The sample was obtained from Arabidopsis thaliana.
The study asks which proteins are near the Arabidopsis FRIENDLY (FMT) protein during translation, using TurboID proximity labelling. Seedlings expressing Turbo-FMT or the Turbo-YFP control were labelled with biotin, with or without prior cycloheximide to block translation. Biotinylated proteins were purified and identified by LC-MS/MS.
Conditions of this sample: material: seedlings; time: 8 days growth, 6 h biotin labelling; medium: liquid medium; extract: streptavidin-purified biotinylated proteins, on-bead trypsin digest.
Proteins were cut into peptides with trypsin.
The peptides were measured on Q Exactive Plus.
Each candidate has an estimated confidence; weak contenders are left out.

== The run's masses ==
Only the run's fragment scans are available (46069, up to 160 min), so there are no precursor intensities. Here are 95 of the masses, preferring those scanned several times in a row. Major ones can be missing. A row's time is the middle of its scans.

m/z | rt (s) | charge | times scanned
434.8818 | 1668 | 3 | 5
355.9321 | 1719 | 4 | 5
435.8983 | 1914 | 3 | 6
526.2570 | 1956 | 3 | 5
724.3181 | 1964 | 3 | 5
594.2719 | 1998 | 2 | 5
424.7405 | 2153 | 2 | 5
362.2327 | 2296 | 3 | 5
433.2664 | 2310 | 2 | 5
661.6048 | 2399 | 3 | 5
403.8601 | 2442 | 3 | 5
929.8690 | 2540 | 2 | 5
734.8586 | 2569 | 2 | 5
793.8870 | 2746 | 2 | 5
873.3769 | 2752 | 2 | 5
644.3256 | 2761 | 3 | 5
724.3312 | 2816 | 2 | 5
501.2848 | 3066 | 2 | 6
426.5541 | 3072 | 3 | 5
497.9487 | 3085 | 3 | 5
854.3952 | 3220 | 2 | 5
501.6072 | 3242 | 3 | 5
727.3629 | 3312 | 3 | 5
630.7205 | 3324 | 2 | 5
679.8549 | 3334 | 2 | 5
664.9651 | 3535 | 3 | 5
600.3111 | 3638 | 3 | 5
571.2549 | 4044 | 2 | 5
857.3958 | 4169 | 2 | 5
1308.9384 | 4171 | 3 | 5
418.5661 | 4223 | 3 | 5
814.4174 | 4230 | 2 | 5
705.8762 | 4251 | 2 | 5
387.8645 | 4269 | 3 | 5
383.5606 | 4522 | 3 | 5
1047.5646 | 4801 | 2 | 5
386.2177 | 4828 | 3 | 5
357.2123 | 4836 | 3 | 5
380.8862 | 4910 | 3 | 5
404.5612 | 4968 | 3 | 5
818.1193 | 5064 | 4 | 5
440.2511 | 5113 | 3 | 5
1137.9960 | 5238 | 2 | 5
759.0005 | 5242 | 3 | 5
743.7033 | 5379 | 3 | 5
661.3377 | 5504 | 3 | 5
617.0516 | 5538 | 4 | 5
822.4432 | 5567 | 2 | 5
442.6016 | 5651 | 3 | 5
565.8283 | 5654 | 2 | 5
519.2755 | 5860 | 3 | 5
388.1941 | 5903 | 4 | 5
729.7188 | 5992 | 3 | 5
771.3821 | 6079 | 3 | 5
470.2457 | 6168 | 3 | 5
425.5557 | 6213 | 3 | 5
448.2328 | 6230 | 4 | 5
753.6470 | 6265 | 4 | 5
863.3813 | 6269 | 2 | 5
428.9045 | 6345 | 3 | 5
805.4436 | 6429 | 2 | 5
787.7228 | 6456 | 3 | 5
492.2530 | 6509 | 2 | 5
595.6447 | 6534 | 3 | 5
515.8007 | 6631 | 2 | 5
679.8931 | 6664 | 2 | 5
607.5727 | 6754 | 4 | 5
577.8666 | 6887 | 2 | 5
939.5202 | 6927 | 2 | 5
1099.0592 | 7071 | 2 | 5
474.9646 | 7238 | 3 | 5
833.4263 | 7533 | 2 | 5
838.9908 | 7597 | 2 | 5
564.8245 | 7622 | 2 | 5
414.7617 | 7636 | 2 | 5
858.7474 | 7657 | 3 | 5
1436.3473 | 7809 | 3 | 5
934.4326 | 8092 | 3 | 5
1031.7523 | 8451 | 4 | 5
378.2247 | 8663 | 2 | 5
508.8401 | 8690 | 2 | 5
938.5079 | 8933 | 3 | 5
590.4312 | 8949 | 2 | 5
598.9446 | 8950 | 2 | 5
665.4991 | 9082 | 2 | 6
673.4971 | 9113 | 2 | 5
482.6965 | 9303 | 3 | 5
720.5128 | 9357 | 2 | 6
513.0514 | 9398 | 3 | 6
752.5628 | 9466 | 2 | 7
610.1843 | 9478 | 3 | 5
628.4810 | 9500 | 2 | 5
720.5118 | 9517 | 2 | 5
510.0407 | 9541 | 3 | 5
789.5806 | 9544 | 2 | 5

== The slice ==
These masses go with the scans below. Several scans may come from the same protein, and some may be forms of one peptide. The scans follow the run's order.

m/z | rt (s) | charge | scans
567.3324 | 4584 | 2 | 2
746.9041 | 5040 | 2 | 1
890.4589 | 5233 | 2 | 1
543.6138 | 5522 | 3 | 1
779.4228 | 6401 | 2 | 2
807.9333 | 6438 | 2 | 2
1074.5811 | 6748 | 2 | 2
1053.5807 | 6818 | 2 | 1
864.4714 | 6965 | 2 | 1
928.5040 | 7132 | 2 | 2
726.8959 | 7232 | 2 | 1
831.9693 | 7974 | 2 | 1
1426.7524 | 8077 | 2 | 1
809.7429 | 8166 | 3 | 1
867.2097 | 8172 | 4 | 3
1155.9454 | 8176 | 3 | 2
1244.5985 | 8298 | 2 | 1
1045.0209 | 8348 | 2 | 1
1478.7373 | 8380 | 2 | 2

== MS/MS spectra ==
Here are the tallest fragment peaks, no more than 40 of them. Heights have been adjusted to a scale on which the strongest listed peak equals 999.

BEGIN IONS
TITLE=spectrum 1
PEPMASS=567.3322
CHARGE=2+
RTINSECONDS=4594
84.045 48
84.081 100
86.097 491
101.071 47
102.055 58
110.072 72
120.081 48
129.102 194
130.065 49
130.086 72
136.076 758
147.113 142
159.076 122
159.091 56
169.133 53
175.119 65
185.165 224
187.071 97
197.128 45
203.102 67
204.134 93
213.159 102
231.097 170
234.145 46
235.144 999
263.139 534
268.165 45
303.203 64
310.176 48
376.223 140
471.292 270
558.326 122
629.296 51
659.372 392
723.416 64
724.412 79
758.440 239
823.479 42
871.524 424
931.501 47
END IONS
Best hit: YVLVTSPAVGK, near certain, 99%
From: AT3g56130/F18O21_90 (BLP3, Q93W03)
Assigned peaks:
235.144 → a2
136.076 → immonium Y
263.139 → b2
86.097 → immonium L/I
871.524 → y9
659.372 → y7
471.292 → y5
758.440 → y8
185.165 → internal VL-28
129.102 → y1-18
147.113 → y1
376.223 → b3
558.326 → y6
213.159 → internal VL
84.081 → immonium K-17
204.134 → y2
130.086 → y1-17
303.203 → y3
268.165 → internal PAV

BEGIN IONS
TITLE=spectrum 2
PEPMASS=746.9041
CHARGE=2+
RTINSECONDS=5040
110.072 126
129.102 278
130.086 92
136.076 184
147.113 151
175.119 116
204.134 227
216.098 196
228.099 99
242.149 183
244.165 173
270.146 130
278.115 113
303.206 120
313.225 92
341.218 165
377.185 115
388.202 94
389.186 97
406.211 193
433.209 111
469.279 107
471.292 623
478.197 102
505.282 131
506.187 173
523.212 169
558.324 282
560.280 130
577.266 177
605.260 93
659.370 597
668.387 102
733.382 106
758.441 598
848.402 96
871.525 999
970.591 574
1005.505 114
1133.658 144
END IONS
Against scan 1, this peptide measures about 359.14 Da heavier. Shared peaks include scan 1's y1, y2, y3, y5, y6, y7, y8 and y9.
Best hit: GSTNYVLVTSPAVGK, near certain, 99%
From: AT3g56130/F18O21_90 (BLP3, Q93W03)
Assigned peaks:
871.525 → y9
471.292 → y5
758.441 → y8
659.370 → y7
970.591 → y10
558.324 → y6
129.102 → y1-18
204.134 → y2
216.098 → internal TN
136.076 → immonium Y
506.187 → b5-17
523.212 → b5
147.113 → y1
1133.658 → y11
303.206 → y3
377.185 → internal NYV
278.115 → internal NY
228.099 → b3-18
605.260 → b6-17
130.086 → y1-17

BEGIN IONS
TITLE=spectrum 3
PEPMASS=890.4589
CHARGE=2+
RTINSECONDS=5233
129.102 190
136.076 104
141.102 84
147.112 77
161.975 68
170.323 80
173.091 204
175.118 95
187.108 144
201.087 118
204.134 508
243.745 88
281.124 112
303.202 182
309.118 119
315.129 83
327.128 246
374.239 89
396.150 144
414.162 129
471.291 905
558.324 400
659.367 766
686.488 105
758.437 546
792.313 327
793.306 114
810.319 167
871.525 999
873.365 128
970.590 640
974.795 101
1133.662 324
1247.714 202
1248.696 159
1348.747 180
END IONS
Compared with scan 2, this peptide measures about 287.11 Da heavier. The peaks in common include that scan's y3, y5, y6, y7, y8, y9, y10 and y11. Moved by the same mass: that scan's b5 to 810.319 (b8 here).
Best hit: EASGSTNYVLVTSPAVGK, near certain, 99%
From: AT3g56130/F18O21_90 (BLP3, Q93W03)
Assigned peaks:
871.525 → y9
471.291 → y5
659.367 → y7
970.590 → y10
758.437 → y8
204.134 → y2
558.324 → y6
792.313 → b8-18
1133.662 → y11
327.128 → b4-18
173.091 → a2
1247.714 → y12
129.102 → y1-18
303.202 → y3
1348.747 → y13
810.319 → b8
187.108 → y2-17
414.162 → b5-18
201.087 → b2
793.306 → b8-17
136.076 → immonium Y
374.239 → y4
147.112 → y1

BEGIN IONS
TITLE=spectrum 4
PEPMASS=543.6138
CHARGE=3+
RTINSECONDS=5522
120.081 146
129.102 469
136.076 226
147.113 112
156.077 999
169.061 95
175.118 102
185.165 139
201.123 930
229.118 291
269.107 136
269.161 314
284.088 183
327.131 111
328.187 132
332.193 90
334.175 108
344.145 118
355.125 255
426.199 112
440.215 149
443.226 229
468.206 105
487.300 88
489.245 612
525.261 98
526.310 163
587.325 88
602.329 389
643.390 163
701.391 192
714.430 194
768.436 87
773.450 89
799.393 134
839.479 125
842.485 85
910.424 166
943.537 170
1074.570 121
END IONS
Best hit: EGDAIKEGQVIGYLH, very likely, 90%
From: AT3g56130/F18O21_90 (BLP3, Q93W03)
Assigned peaks:
156.077 → y1
489.245 → y4
602.329 → y5
269.161 → y2
355.125 → b4-18
443.226 → internal KEGQ
136.076 → immonium Y
701.391 → y6
284.088 → b3-18
910.424 → b9-18
334.175 → internal IGY
468.206 → b5-18
169.061 → b2-18

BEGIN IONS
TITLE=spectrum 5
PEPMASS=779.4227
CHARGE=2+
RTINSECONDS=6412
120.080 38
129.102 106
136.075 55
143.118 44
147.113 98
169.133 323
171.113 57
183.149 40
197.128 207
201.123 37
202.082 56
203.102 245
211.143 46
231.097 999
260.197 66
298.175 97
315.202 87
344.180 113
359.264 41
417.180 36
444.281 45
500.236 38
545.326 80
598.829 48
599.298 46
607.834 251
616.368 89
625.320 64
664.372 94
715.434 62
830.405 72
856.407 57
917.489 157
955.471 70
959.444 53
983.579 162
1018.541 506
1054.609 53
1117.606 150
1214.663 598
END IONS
Best hit: TELPVTSDVAGEVLK, near certain, 99%
From: AT3g56130/F18O21_90 (BLP3, Q93W03)
Assigned peaks:
231.097 → b2
1214.663 → y12
1018.541 → y10
169.133 → internal PV-28
607.834 → y12^2
203.102 → a2
197.128 → internal PV
917.489 → y9
1117.606 → y11
344.180 → b3
129.102 → y1-18
147.113 → y1
298.175 → internal PVT
664.372 → y13^2
616.368 → y6
545.326 → y5
260.197 → y2
715.434 → y7
171.113 → internal VA
598.829 → y12-18^2
211.143 → internal LP
143.118 → internal VA-28
359.264 → y3
183.149 → internal LP-28
500.236 → internal PVTSD
201.123 → internal VT

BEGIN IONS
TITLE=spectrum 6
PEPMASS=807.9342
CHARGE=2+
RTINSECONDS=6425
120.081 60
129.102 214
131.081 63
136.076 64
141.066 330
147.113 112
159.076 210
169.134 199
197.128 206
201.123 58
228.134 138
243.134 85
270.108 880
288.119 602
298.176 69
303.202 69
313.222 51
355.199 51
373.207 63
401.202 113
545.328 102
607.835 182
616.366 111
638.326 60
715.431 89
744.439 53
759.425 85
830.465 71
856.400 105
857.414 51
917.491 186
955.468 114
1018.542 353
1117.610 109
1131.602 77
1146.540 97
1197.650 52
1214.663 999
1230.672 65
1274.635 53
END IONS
Relative to scan 5, this peptide measures about 57.02 Da heavier. The peaks in common include scan 5's y5, y6, y7, y9, y10, y11, y12 and y12^2. Shifted by that mass: that scan's b2 to 288.119 (b3 here), b3 to 401.202 (b4 here).
Best hit: GTELPVTSDVAGEVLK, near certain, 99%
From: AT3g56130/F18O21_90 (BLP3, Q93W03)
Assigned peaks:
1214.663 → y12
270.108 → b3-18
288.119 → b3
1018.542 → y10
141.066 → b2-18
129.102 → y1-18
159.076 → b2
197.128 → internal PV
169.134 → internal PV-28
917.491 → y9
607.835 → y12^2
228.134 → internal VAG
401.202 → b4
147.113 → y1
616.366 → y6
1117.610 → y11
545.328 → y5
715.431 → y7
243.134 → internal EL
830.465 → y8
298.176 → internal PVT
131.081 → a2
373.207 → a4
201.123 → internal VT

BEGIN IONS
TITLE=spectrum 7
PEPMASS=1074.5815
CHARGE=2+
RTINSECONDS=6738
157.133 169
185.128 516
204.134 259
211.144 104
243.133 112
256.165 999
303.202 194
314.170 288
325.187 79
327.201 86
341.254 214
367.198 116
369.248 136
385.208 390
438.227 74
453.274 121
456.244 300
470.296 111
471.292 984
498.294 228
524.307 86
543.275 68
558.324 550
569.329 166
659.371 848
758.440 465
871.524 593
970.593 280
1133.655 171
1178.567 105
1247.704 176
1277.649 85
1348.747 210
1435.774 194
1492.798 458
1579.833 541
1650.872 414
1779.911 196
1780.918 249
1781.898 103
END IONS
Relative to scan 3, the neutral mass is about 368.25 Da heavier. Recurring here: scan 3's y6, y7, y8, y9, y10, y11, y12 and y13. Moved by the same mass: that scan's b2 to 569.329 (b6 here), b8 to 1178.567 (b12 here).
Best hit: LAALEASGSTNYVLVTSPAVGK, near certain, 99%
From: AT3g56130/F18O21_90 (BLP3, Q93W03)
Assigned peaks:
256.165 → b3
471.292 → y5
659.371 → y7
871.524 → y9
558.324 → y6
1579.833 → y16
185.128 → b2
758.440 → y8
1492.798 → y15
1650.872 → y17
385.208 → internal AALE
314.170 → internal ALE
970.593 → y10
204.134 → y2
1780.918 → y18 iso1
498.294 → b5
341.254 → a4
1348.747 → y13
1779.911 → y18
1435.774 → y14
303.202 → y3
1247.704 → y12
1133.655 → y11
157.133 → a2
569.329 → b6
369.248 → b4
243.133 → internal LE
470.296 → a5
1178.567 → b12
325.187 → internal PAVG

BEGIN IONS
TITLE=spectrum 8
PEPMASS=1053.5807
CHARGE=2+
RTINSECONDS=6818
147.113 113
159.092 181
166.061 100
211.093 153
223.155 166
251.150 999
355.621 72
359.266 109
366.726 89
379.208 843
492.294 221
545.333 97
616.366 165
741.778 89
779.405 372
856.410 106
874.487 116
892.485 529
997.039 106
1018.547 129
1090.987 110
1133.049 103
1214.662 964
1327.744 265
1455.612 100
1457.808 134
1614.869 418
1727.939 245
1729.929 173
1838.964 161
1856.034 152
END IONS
Relative to scan 6, this peptide measures about 491.29 Da heavier. Recurring here: that scan's y1, y5, y6, y10 and y12. Moved by the same mass: scan 6's b3 to 779.405 (b7 here), b4 to 892.485 (b8 here).
Best hit: LHQLGTELPVTSDVAGEVLK, near certain, 99%
From: AT3g56130/F18O21_90 (BLP3, Q93W03)
Assigned peaks:
251.150 → b2
1214.662 → y12
379.208 → b3
892.485 → b8
1614.869 → y16
779.405 → b7
1327.744 → y13
1727.939 → y17
492.294 → b4
223.155 → a2
616.366 → y6
1838.964 → y18-17
1018.547 → y10
874.487 → b8-18
147.113 → y1
359.266 → y3
997.039 → y19^2
545.333 → y5

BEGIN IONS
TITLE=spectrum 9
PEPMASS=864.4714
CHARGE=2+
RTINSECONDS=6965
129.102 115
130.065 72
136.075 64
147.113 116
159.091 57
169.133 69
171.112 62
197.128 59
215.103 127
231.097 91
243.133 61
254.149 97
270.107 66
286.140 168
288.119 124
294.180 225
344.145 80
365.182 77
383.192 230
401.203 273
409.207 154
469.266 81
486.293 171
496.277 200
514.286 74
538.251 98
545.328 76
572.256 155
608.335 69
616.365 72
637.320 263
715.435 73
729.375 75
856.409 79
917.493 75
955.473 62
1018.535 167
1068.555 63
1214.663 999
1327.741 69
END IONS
Compared with scan 6, the neutral mass is about 113.07 Da heavier. The peaks in common include that scan's y1, y5, y6, y7, y9, y10 and y12. Moved by the same mass: that scan's b3 to 401.203 (b4 here), b4 to 514.286 (b5 here).
Best hit: LGTELPVTSDVAGEVLK, near certain, 99%
From: AT3g56130/F18O21_90 (BLP3, Q93W03)
Assigned peaks:
1214.663 → y12
401.203 → b4
383.192 → b4-18
496.277 → b5-18
486.293 → a5
286.140 → internal DVA
1018.535 → y10
215.103 → internal DV
288.119 → internal GTE
147.113 → y1
129.102 → y1-18
254.149 → b3-18
231.097 → internal TE
545.328 → y5
917.493 → y9
514.286 → b5
715.435 → y7
616.365 → y6
1327.741 → y13
169.133 → internal PV-28
270.107 → internal GTE-18
171.112 → b2
243.133 → internal EL
197.128 → internal PV

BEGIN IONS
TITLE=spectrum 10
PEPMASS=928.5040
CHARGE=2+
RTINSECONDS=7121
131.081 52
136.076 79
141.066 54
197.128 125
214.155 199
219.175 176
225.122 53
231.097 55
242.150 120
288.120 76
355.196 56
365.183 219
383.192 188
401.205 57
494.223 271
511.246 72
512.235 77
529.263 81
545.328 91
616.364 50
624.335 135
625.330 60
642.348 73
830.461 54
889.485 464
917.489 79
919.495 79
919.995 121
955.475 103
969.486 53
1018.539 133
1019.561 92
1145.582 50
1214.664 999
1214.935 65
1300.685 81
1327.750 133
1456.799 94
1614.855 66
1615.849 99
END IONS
Compared with scan 9, this peptide measures about 128.07 Da heavier. Shared peaks include scan 9's y5, y6, y9, y10, y12 and y13. Moved by the same mass: scan 9's b4 to 529.263 (b5 here), b5 to 642.348 (b6 here).
Best hit: QLGTELPVTSDVAGEVLK, near certain, 99%
From: AT3g56130/F18O21_90 (BLP3, Q93W03)
Assigned peaks:
1214.664 → y12
214.155 → a2
383.192 → b4-17
624.335 → b6-18
1018.539 → y10
1327.750 → y13
197.128 → internal PV
919.995 → precursor-17^2
242.150 → b2
1615.849 → y16 iso1
1456.799 → y14
545.328 → y5
529.263 → b5
917.489 → y9
919.495 → precursor-18^2
512.235 → b5-17
288.120 → internal GTE
642.348 → b6
511.246 → b5-18
1614.855 → y16
401.205 → internal LGTE
231.097 → internal TE
830.461 → y8
225.122 → b2-17
616.364 → y6

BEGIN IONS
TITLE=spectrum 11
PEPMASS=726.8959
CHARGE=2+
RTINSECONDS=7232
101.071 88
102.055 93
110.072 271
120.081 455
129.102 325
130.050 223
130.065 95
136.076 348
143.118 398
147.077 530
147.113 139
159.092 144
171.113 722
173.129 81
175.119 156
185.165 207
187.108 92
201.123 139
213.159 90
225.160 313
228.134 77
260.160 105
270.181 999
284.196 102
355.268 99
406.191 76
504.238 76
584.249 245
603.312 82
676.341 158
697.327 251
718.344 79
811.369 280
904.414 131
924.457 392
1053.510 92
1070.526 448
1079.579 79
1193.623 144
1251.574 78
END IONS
Best hit: VAVLPSFHDINIQ, near certain, 99%
From: AT3g56130/F18O21_90 (BLP3, Q93W03)
Assigned peaks:
270.181 → b3
171.113 → b2
147.077 → y1
120.081 → immonium F
1070.526 → y9
143.118 → a2
110.072 → immonium H
697.327 → internal PSFHDI
584.249 → internal PSFHD
130.050 → y1-17
185.165 → internal VL-28
1193.623 → b11
260.160 → y2
284.196 → internal AVL
213.159 → internal VL
101.071 → immonium Q
1079.579 → b10
228.134 → internal IN

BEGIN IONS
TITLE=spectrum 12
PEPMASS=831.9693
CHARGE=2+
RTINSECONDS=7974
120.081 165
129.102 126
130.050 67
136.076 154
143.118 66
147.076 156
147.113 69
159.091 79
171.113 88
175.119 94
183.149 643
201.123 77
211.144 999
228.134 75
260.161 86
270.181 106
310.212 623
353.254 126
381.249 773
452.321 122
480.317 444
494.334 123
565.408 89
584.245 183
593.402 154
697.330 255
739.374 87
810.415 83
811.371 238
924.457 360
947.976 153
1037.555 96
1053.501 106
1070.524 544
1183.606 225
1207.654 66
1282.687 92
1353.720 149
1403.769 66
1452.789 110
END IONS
Compared with scan 11, the neutral mass is about 210.15 Da heavier. Shared peaks include that scan's y1, y2 and y9. Shifted by that mass: that scan's b2 to 381.249 (b4 here), b3 to 480.317 (b5 here), b11 to 1403.769 (b13 here).
Best hit: PLVAVLPSFHDINIQ, very likely, 90%
From: AT3g56130/F18O21_90 (BLP3, Q93W03)
Assigned peaks:
211.144 → b2
381.249 → b4
183.149 → a2
310.212 → b3
1070.524 → y9
480.317 → b5
697.330 → internal PSFHDI
1183.606 → y10
584.245 → internal PSFHD
120.081 → immonium F
147.076 → y1
593.402 → b6
1353.720 → y12
353.254 → a4
452.321 → a5
1452.789 → y13
1053.501 → y9-17
270.181 → internal VAV
1282.687 → y11
565.408 → a6
171.113 → internal VA
739.374 → y6
260.161 → y2
228.134 → internal IN
130.050 → y1-17
1403.769 → b13
143.118 → internal VA-28

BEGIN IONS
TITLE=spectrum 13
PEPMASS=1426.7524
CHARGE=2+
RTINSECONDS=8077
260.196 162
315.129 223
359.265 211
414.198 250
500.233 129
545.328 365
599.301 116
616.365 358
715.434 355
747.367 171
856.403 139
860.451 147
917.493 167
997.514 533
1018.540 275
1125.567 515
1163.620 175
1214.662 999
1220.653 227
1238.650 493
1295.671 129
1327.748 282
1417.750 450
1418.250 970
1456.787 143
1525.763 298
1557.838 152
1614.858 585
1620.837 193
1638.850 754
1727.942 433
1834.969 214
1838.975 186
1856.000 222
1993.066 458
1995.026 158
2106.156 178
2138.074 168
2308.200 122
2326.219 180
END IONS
Relative to scan 8, the neutral mass is about 746.34 Da heavier. Shared peaks include scan 8's y3, y5, y6, y10, y12, y13, y16 and y17. Shifted by that mass: scan 8's b2 to 997.514 (b9 here), b3 to 1125.567 (b10 here), b4 to 1238.650 (b11 here), b7 to 1525.763 (b14 here), b8 to 1638.850 (b15 here).
Best hit: EGQVIGYLHQLGTELPVTSDVAGEVLK, very likely, 95%
From: AT3g56130/F18O21_90 (BLP3, Q93W03)
Assigned peaks:
1214.662 → y12
1418.250 → precursor-17^2
1638.850 → b15
1614.858 → y16
997.514 → b9
1125.567 → b10
1238.650 → b11
1993.066 → y19
1417.750 → precursor-18^2
1727.942 → y17
545.328 → y5
616.365 → y6
715.434 → y7
1525.763 → b14
1327.748 → y13
1018.540 → y10
414.198 → b4
315.129 → b3
1856.000 → y18
1834.969 → b17
359.265 → y3
1620.837 → b15-18
1838.975 → y18-17
2326.219 → y22
2106.156 → y20
1163.620 → y22^2
747.367 → b7
2138.074 → b20
917.493 → y9
260.196 → y2
1557.838 → y15
860.451 → b8
1456.787 → y14
500.233 → internal PVTSD
1295.671 → b12
2308.200 → b22
599.301 → internal PVTSDV

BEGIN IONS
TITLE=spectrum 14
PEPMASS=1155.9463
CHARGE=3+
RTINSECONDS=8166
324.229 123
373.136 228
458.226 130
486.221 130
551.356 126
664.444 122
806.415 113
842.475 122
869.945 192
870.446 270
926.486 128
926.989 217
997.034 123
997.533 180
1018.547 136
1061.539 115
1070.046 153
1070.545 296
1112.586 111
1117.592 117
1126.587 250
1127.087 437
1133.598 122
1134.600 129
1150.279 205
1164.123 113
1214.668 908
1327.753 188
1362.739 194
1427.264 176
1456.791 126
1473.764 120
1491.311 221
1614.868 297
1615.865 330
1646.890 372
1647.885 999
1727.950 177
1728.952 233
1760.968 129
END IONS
Relative to scan 13, the neutral mass is about 613.33 Da heavier. Shared peaks include scan 13's y10, y12, y13, y14, y16 and y17. Moved by the same mass: that scan's b8 to 1473.764 (b14 here).
Best hit: EGDAIKEGQVIGYLHQLGTELPVTSDVAGEVLK, very likely, 90%
From: AT3g56130/F18O21_90 (BLP3, Q93W03)
Assigned peaks:
1214.668 → y12
1127.087 → b21^2 iso1
1615.865 → y16 iso1
1614.868 → y16
1070.545 → b20^2 iso1
870.446 → b16^2 iso1
1126.587 → b21^2
1728.952 → y17 iso1
373.136 → b4
926.989 → b17^2 iso1
1150.279 → precursor-17^3
869.945 → b16^2
1327.753 → y13
997.533 → y19^2 iso1
1727.950 → y17
1070.046 → b20^2
1018.547 → y10
458.226 → a5
486.221 → b5
926.486 → b17^2
1456.791 → y14
997.034 → y19^2
1473.764 → b14
1061.539 → b20-17^2
Probable second peptide in the scan: LNLPILPTTTIGSFPQTVELR, charge 2, m/z 1155.66; its peaks: b5 551.356, b6 664.444, y7 842.475, y10 1133.598, y15 1646.890

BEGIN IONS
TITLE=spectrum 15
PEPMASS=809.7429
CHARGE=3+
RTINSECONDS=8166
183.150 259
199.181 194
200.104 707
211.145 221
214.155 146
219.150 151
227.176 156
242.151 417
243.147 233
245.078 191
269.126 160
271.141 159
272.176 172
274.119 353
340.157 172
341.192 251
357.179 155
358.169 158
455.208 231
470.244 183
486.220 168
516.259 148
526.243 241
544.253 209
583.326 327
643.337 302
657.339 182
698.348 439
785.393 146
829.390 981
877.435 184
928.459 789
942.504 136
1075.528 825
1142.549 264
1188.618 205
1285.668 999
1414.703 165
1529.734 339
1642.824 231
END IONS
Best hit: AAGASWIQLDEPLFVMDLEGHK, near certain, 99%
From: 5-methyltetrahydropteroyltriglutamate--homocysteine methyltransferase 2 (MS2, Q9SRV5)
Assigned peaks:
1285.668 → y11
829.390 → y7
1075.528 → y9
928.459 → y8
200.104 → b3
698.348 → y6
242.151 → internal IQ
274.119 → internal SW
1529.734 → y13
583.326 → y5
643.337 → y11^2
1142.549 → b11
183.150 → internal PL-28
341.192 → y3
526.243 → b6-18
243.147 → a4
1642.824 → y14
211.145 → internal PL
544.253 → b6
1188.618 → y10
245.078 → internal DE
877.435 → y15-17^2
657.339 → b7
486.220 → internal QLDE
1414.703 → y12
271.141 → b4
358.169 → b5
357.179 → internal QLD
516.259 → a6
214.155 → internal IQ-28
785.393 → b8

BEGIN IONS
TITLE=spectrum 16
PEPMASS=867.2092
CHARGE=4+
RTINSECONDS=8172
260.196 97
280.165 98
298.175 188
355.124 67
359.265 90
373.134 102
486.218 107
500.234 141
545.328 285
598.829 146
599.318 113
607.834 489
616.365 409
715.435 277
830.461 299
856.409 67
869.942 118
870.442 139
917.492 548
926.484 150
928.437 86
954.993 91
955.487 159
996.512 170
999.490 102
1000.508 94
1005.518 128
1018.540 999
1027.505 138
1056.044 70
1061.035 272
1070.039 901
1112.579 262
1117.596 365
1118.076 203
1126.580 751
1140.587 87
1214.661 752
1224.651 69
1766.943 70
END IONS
Same neutral mass as scan 14, in a different charge state and at about the same time. Shared peaks include scan 14's b4, b5, b16^2, b17^2, b20^2, b21^2, y10 and y12.
Best hit: EGDAIKEGQVIGYLHQLGTELPVTSDVAGEVLK, near certain, 99%
From: AT3g56130/F18O21_90 (BLP3, Q93W03)
Assigned peaks:
1018.540 → y10
1070.039 → b20^2
1214.661 → y12
1126.580 → b21^2
917.492 → y9
607.834 → y12^2
616.365 → y6
830.461 → y8
545.328 → y5
715.435 → y7
1061.035 → b20-18^2
1118.076 → b21-17^2
298.175 → internal PVT
996.512 → b19-18^2
955.487 → b18^2 iso1
926.484 → b17^2
598.829 → y12-18^2
500.234 → internal PVTSD
870.442 → b16^2 iso1
1027.505 → b10
1005.518 → b19^2
869.942 → b16^2
486.218 → b5
373.134 → b4
280.165 → internal PVT-18
260.196 → y2
954.993 → b18^2
359.265 → y3
1140.587 → b11
928.437 → b9
1224.651 → b23^2
355.124 → b4-18

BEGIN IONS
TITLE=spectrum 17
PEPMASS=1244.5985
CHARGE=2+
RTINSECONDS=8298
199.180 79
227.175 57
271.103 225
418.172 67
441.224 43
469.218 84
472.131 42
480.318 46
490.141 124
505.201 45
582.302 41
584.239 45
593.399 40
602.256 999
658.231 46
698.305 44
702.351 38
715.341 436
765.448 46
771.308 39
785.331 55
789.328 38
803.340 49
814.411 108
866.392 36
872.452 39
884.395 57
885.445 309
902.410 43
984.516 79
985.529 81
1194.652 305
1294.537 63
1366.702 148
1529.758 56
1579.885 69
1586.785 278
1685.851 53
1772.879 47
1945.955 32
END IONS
Best hit: LLSDDGDSVGYGDPLVAVLPSFHD, near certain, 99%
From: AT3g56130/F18O21_90 (BLP3, Q93W03)
Assigned peaks:
602.256 → y5
715.341 → y6
885.445 → y8
1194.652 → y11
1586.785 → y15
271.103 → y2
1366.702 → y13
814.411 → y7
469.218 → internal PSFH
199.180 → a2
984.516 → y9
418.172 → y3
1294.537 → b13
227.175 → b2
884.395 → b9-18
1529.758 → y14
785.331 → b8-18
1685.851 → y16
803.340 → b8
1772.879 → y17
480.318 → internal PLVAV
505.201 → y4
698.305 → b7-18
902.410 → b9
593.399 → internal PLVAVL

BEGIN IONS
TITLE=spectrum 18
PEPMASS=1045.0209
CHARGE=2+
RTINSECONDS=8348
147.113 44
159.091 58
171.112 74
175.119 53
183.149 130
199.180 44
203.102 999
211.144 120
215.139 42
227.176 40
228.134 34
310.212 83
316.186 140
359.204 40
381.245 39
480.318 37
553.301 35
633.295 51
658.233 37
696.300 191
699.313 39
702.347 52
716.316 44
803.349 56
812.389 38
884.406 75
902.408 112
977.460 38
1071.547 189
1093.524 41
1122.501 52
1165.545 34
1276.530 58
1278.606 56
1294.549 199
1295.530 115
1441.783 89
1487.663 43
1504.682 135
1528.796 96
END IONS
Compared with scan 17, the neutral mass is about 399.16 Da lighter. The peaks in common include that scan's b2, b8, b9 and b13. Moved by the same mass: scan 17's y5 to 203.102 (y2 here), y6 to 316.186 (y3 here).
Best hit: LLSDDGDSVGYGDPLVAVLPS, very likely, 90%
From: AT3g56130/F18O21_90 (BLP3, Q93W03)
Assigned peaks:
203.102 → y2
1294.549 → b13
316.186 → y3
1504.682 → b15
183.149 → internal PL-28
211.144 → internal PL
902.408 → b9
310.212 → internal PLV
884.406 → b9-18
171.112 → internal VA
1276.530 → b13-18
803.349 → b8
1122.501 → b11
199.180 → a2
716.316 → b7
227.176 → b2
480.318 → internal PLVAV

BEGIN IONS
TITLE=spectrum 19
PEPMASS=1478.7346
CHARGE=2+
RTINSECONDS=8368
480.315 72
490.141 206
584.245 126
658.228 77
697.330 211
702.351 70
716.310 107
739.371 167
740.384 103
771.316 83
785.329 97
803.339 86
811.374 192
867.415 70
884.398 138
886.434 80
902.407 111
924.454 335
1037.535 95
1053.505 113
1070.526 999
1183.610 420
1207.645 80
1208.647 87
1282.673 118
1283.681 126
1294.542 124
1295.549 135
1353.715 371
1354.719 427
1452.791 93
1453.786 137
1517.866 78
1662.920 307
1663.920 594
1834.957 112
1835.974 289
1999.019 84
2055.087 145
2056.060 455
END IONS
Compared with scan 17, the neutral mass is about 468.27 Da heavier. The peaks in common include that scan's b8, b9 and b13. Moved by the same mass: that scan's y2 to 739.371 (y6 here), y3 to 886.434 (y7 here), y5 to 1070.526 (y9 here), y6 to 1183.610 (y10 here), y7 to 1282.673 (y11 here).
Best hit: LLSDDGDSVGYGDPLVAVLPSFHDINIQ, very likely, 90%
From: AT3g56130/F18O21_90 (BLP3, Q93W03)
Assigned peaks:
1070.526 → y9
1663.920 → y15 iso1
1354.719 → y12 iso1
1183.610 → y10
1353.715 → y12
1662.920 → y15
697.330 → internal PSFHDI
739.371 → y6
884.398 → b9-18
1453.786 → y13 iso1
1295.549 → b13 iso1
1283.681 → y11 iso1
584.245 → internal PSFHD
1294.542 → b13
1282.673 → y11
1053.505 → y9-17
1834.957 → y17
902.407 → b9
716.310 → b7
785.329 → b8-18
1452.791 → y13
803.339 → b8
886.434 → y7
480.315 → internal PLVAV

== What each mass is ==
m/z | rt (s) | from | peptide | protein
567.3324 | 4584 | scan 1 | YVLVTSPAVGK | BLP3
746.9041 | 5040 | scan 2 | GSTNYVLVTSPAVGK | BLP3
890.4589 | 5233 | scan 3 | EASGSTNYVLVTSPAVGK | BLP3
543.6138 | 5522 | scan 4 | EGDAIKEGQVIGYLH | BLP3
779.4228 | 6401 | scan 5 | TELPVTSDVAGEVLK | BLP3
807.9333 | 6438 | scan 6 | GTELPVTSDVAGEVLK | BLP3
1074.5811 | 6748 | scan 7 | LAALEASGSTNYVLVTSPAVGK | BLP3
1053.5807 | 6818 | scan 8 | LHQLGTELPVTSDVAGEVLK | BLP3
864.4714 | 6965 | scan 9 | LGTELPVTSDVAGEVLK | BLP3
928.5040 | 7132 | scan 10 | QLGTELPVTSDVAGEVLK | BLP3
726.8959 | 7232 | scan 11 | VAVLPSFHDINIQ | BLP3
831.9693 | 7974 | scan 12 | PLVAVLPSFHDINIQ | BLP3
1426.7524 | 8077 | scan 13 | EGQVIGYLHQLGTELPVTSDVAGEVLK | BLP3
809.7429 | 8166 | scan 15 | AAGASWIQLDEPLFVMDLEGHK | MS2
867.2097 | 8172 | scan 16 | EGDAIKEGQVIGYLHQLGTELPVTSDVAGEVLK | BLP3
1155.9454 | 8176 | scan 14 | EGDAIKEGQVIGYLHQLGTELPVTSDVAGEVLK | BLP3
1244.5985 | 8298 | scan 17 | LLSDDGDSVGYGDPLVAVLPSFHD | BLP3
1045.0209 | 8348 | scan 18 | LLSDDGDSVGYGDPLVAVLPS | BLP3
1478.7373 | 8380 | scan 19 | LLSDDGDSVGYGDPLVAVLPSFHDINIQ | BLP3

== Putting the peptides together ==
- Scans 1, 2, 3, 4, 5, 6, 7, 8, 9, 10, 11, 12, 13, 14, 16, 17, 18 and 19: 17 peptides of AT3g56130/F18O21_90 (BLP3, Q93W03). These scans cover residues 182-203 and 221-281 of its 281 residues.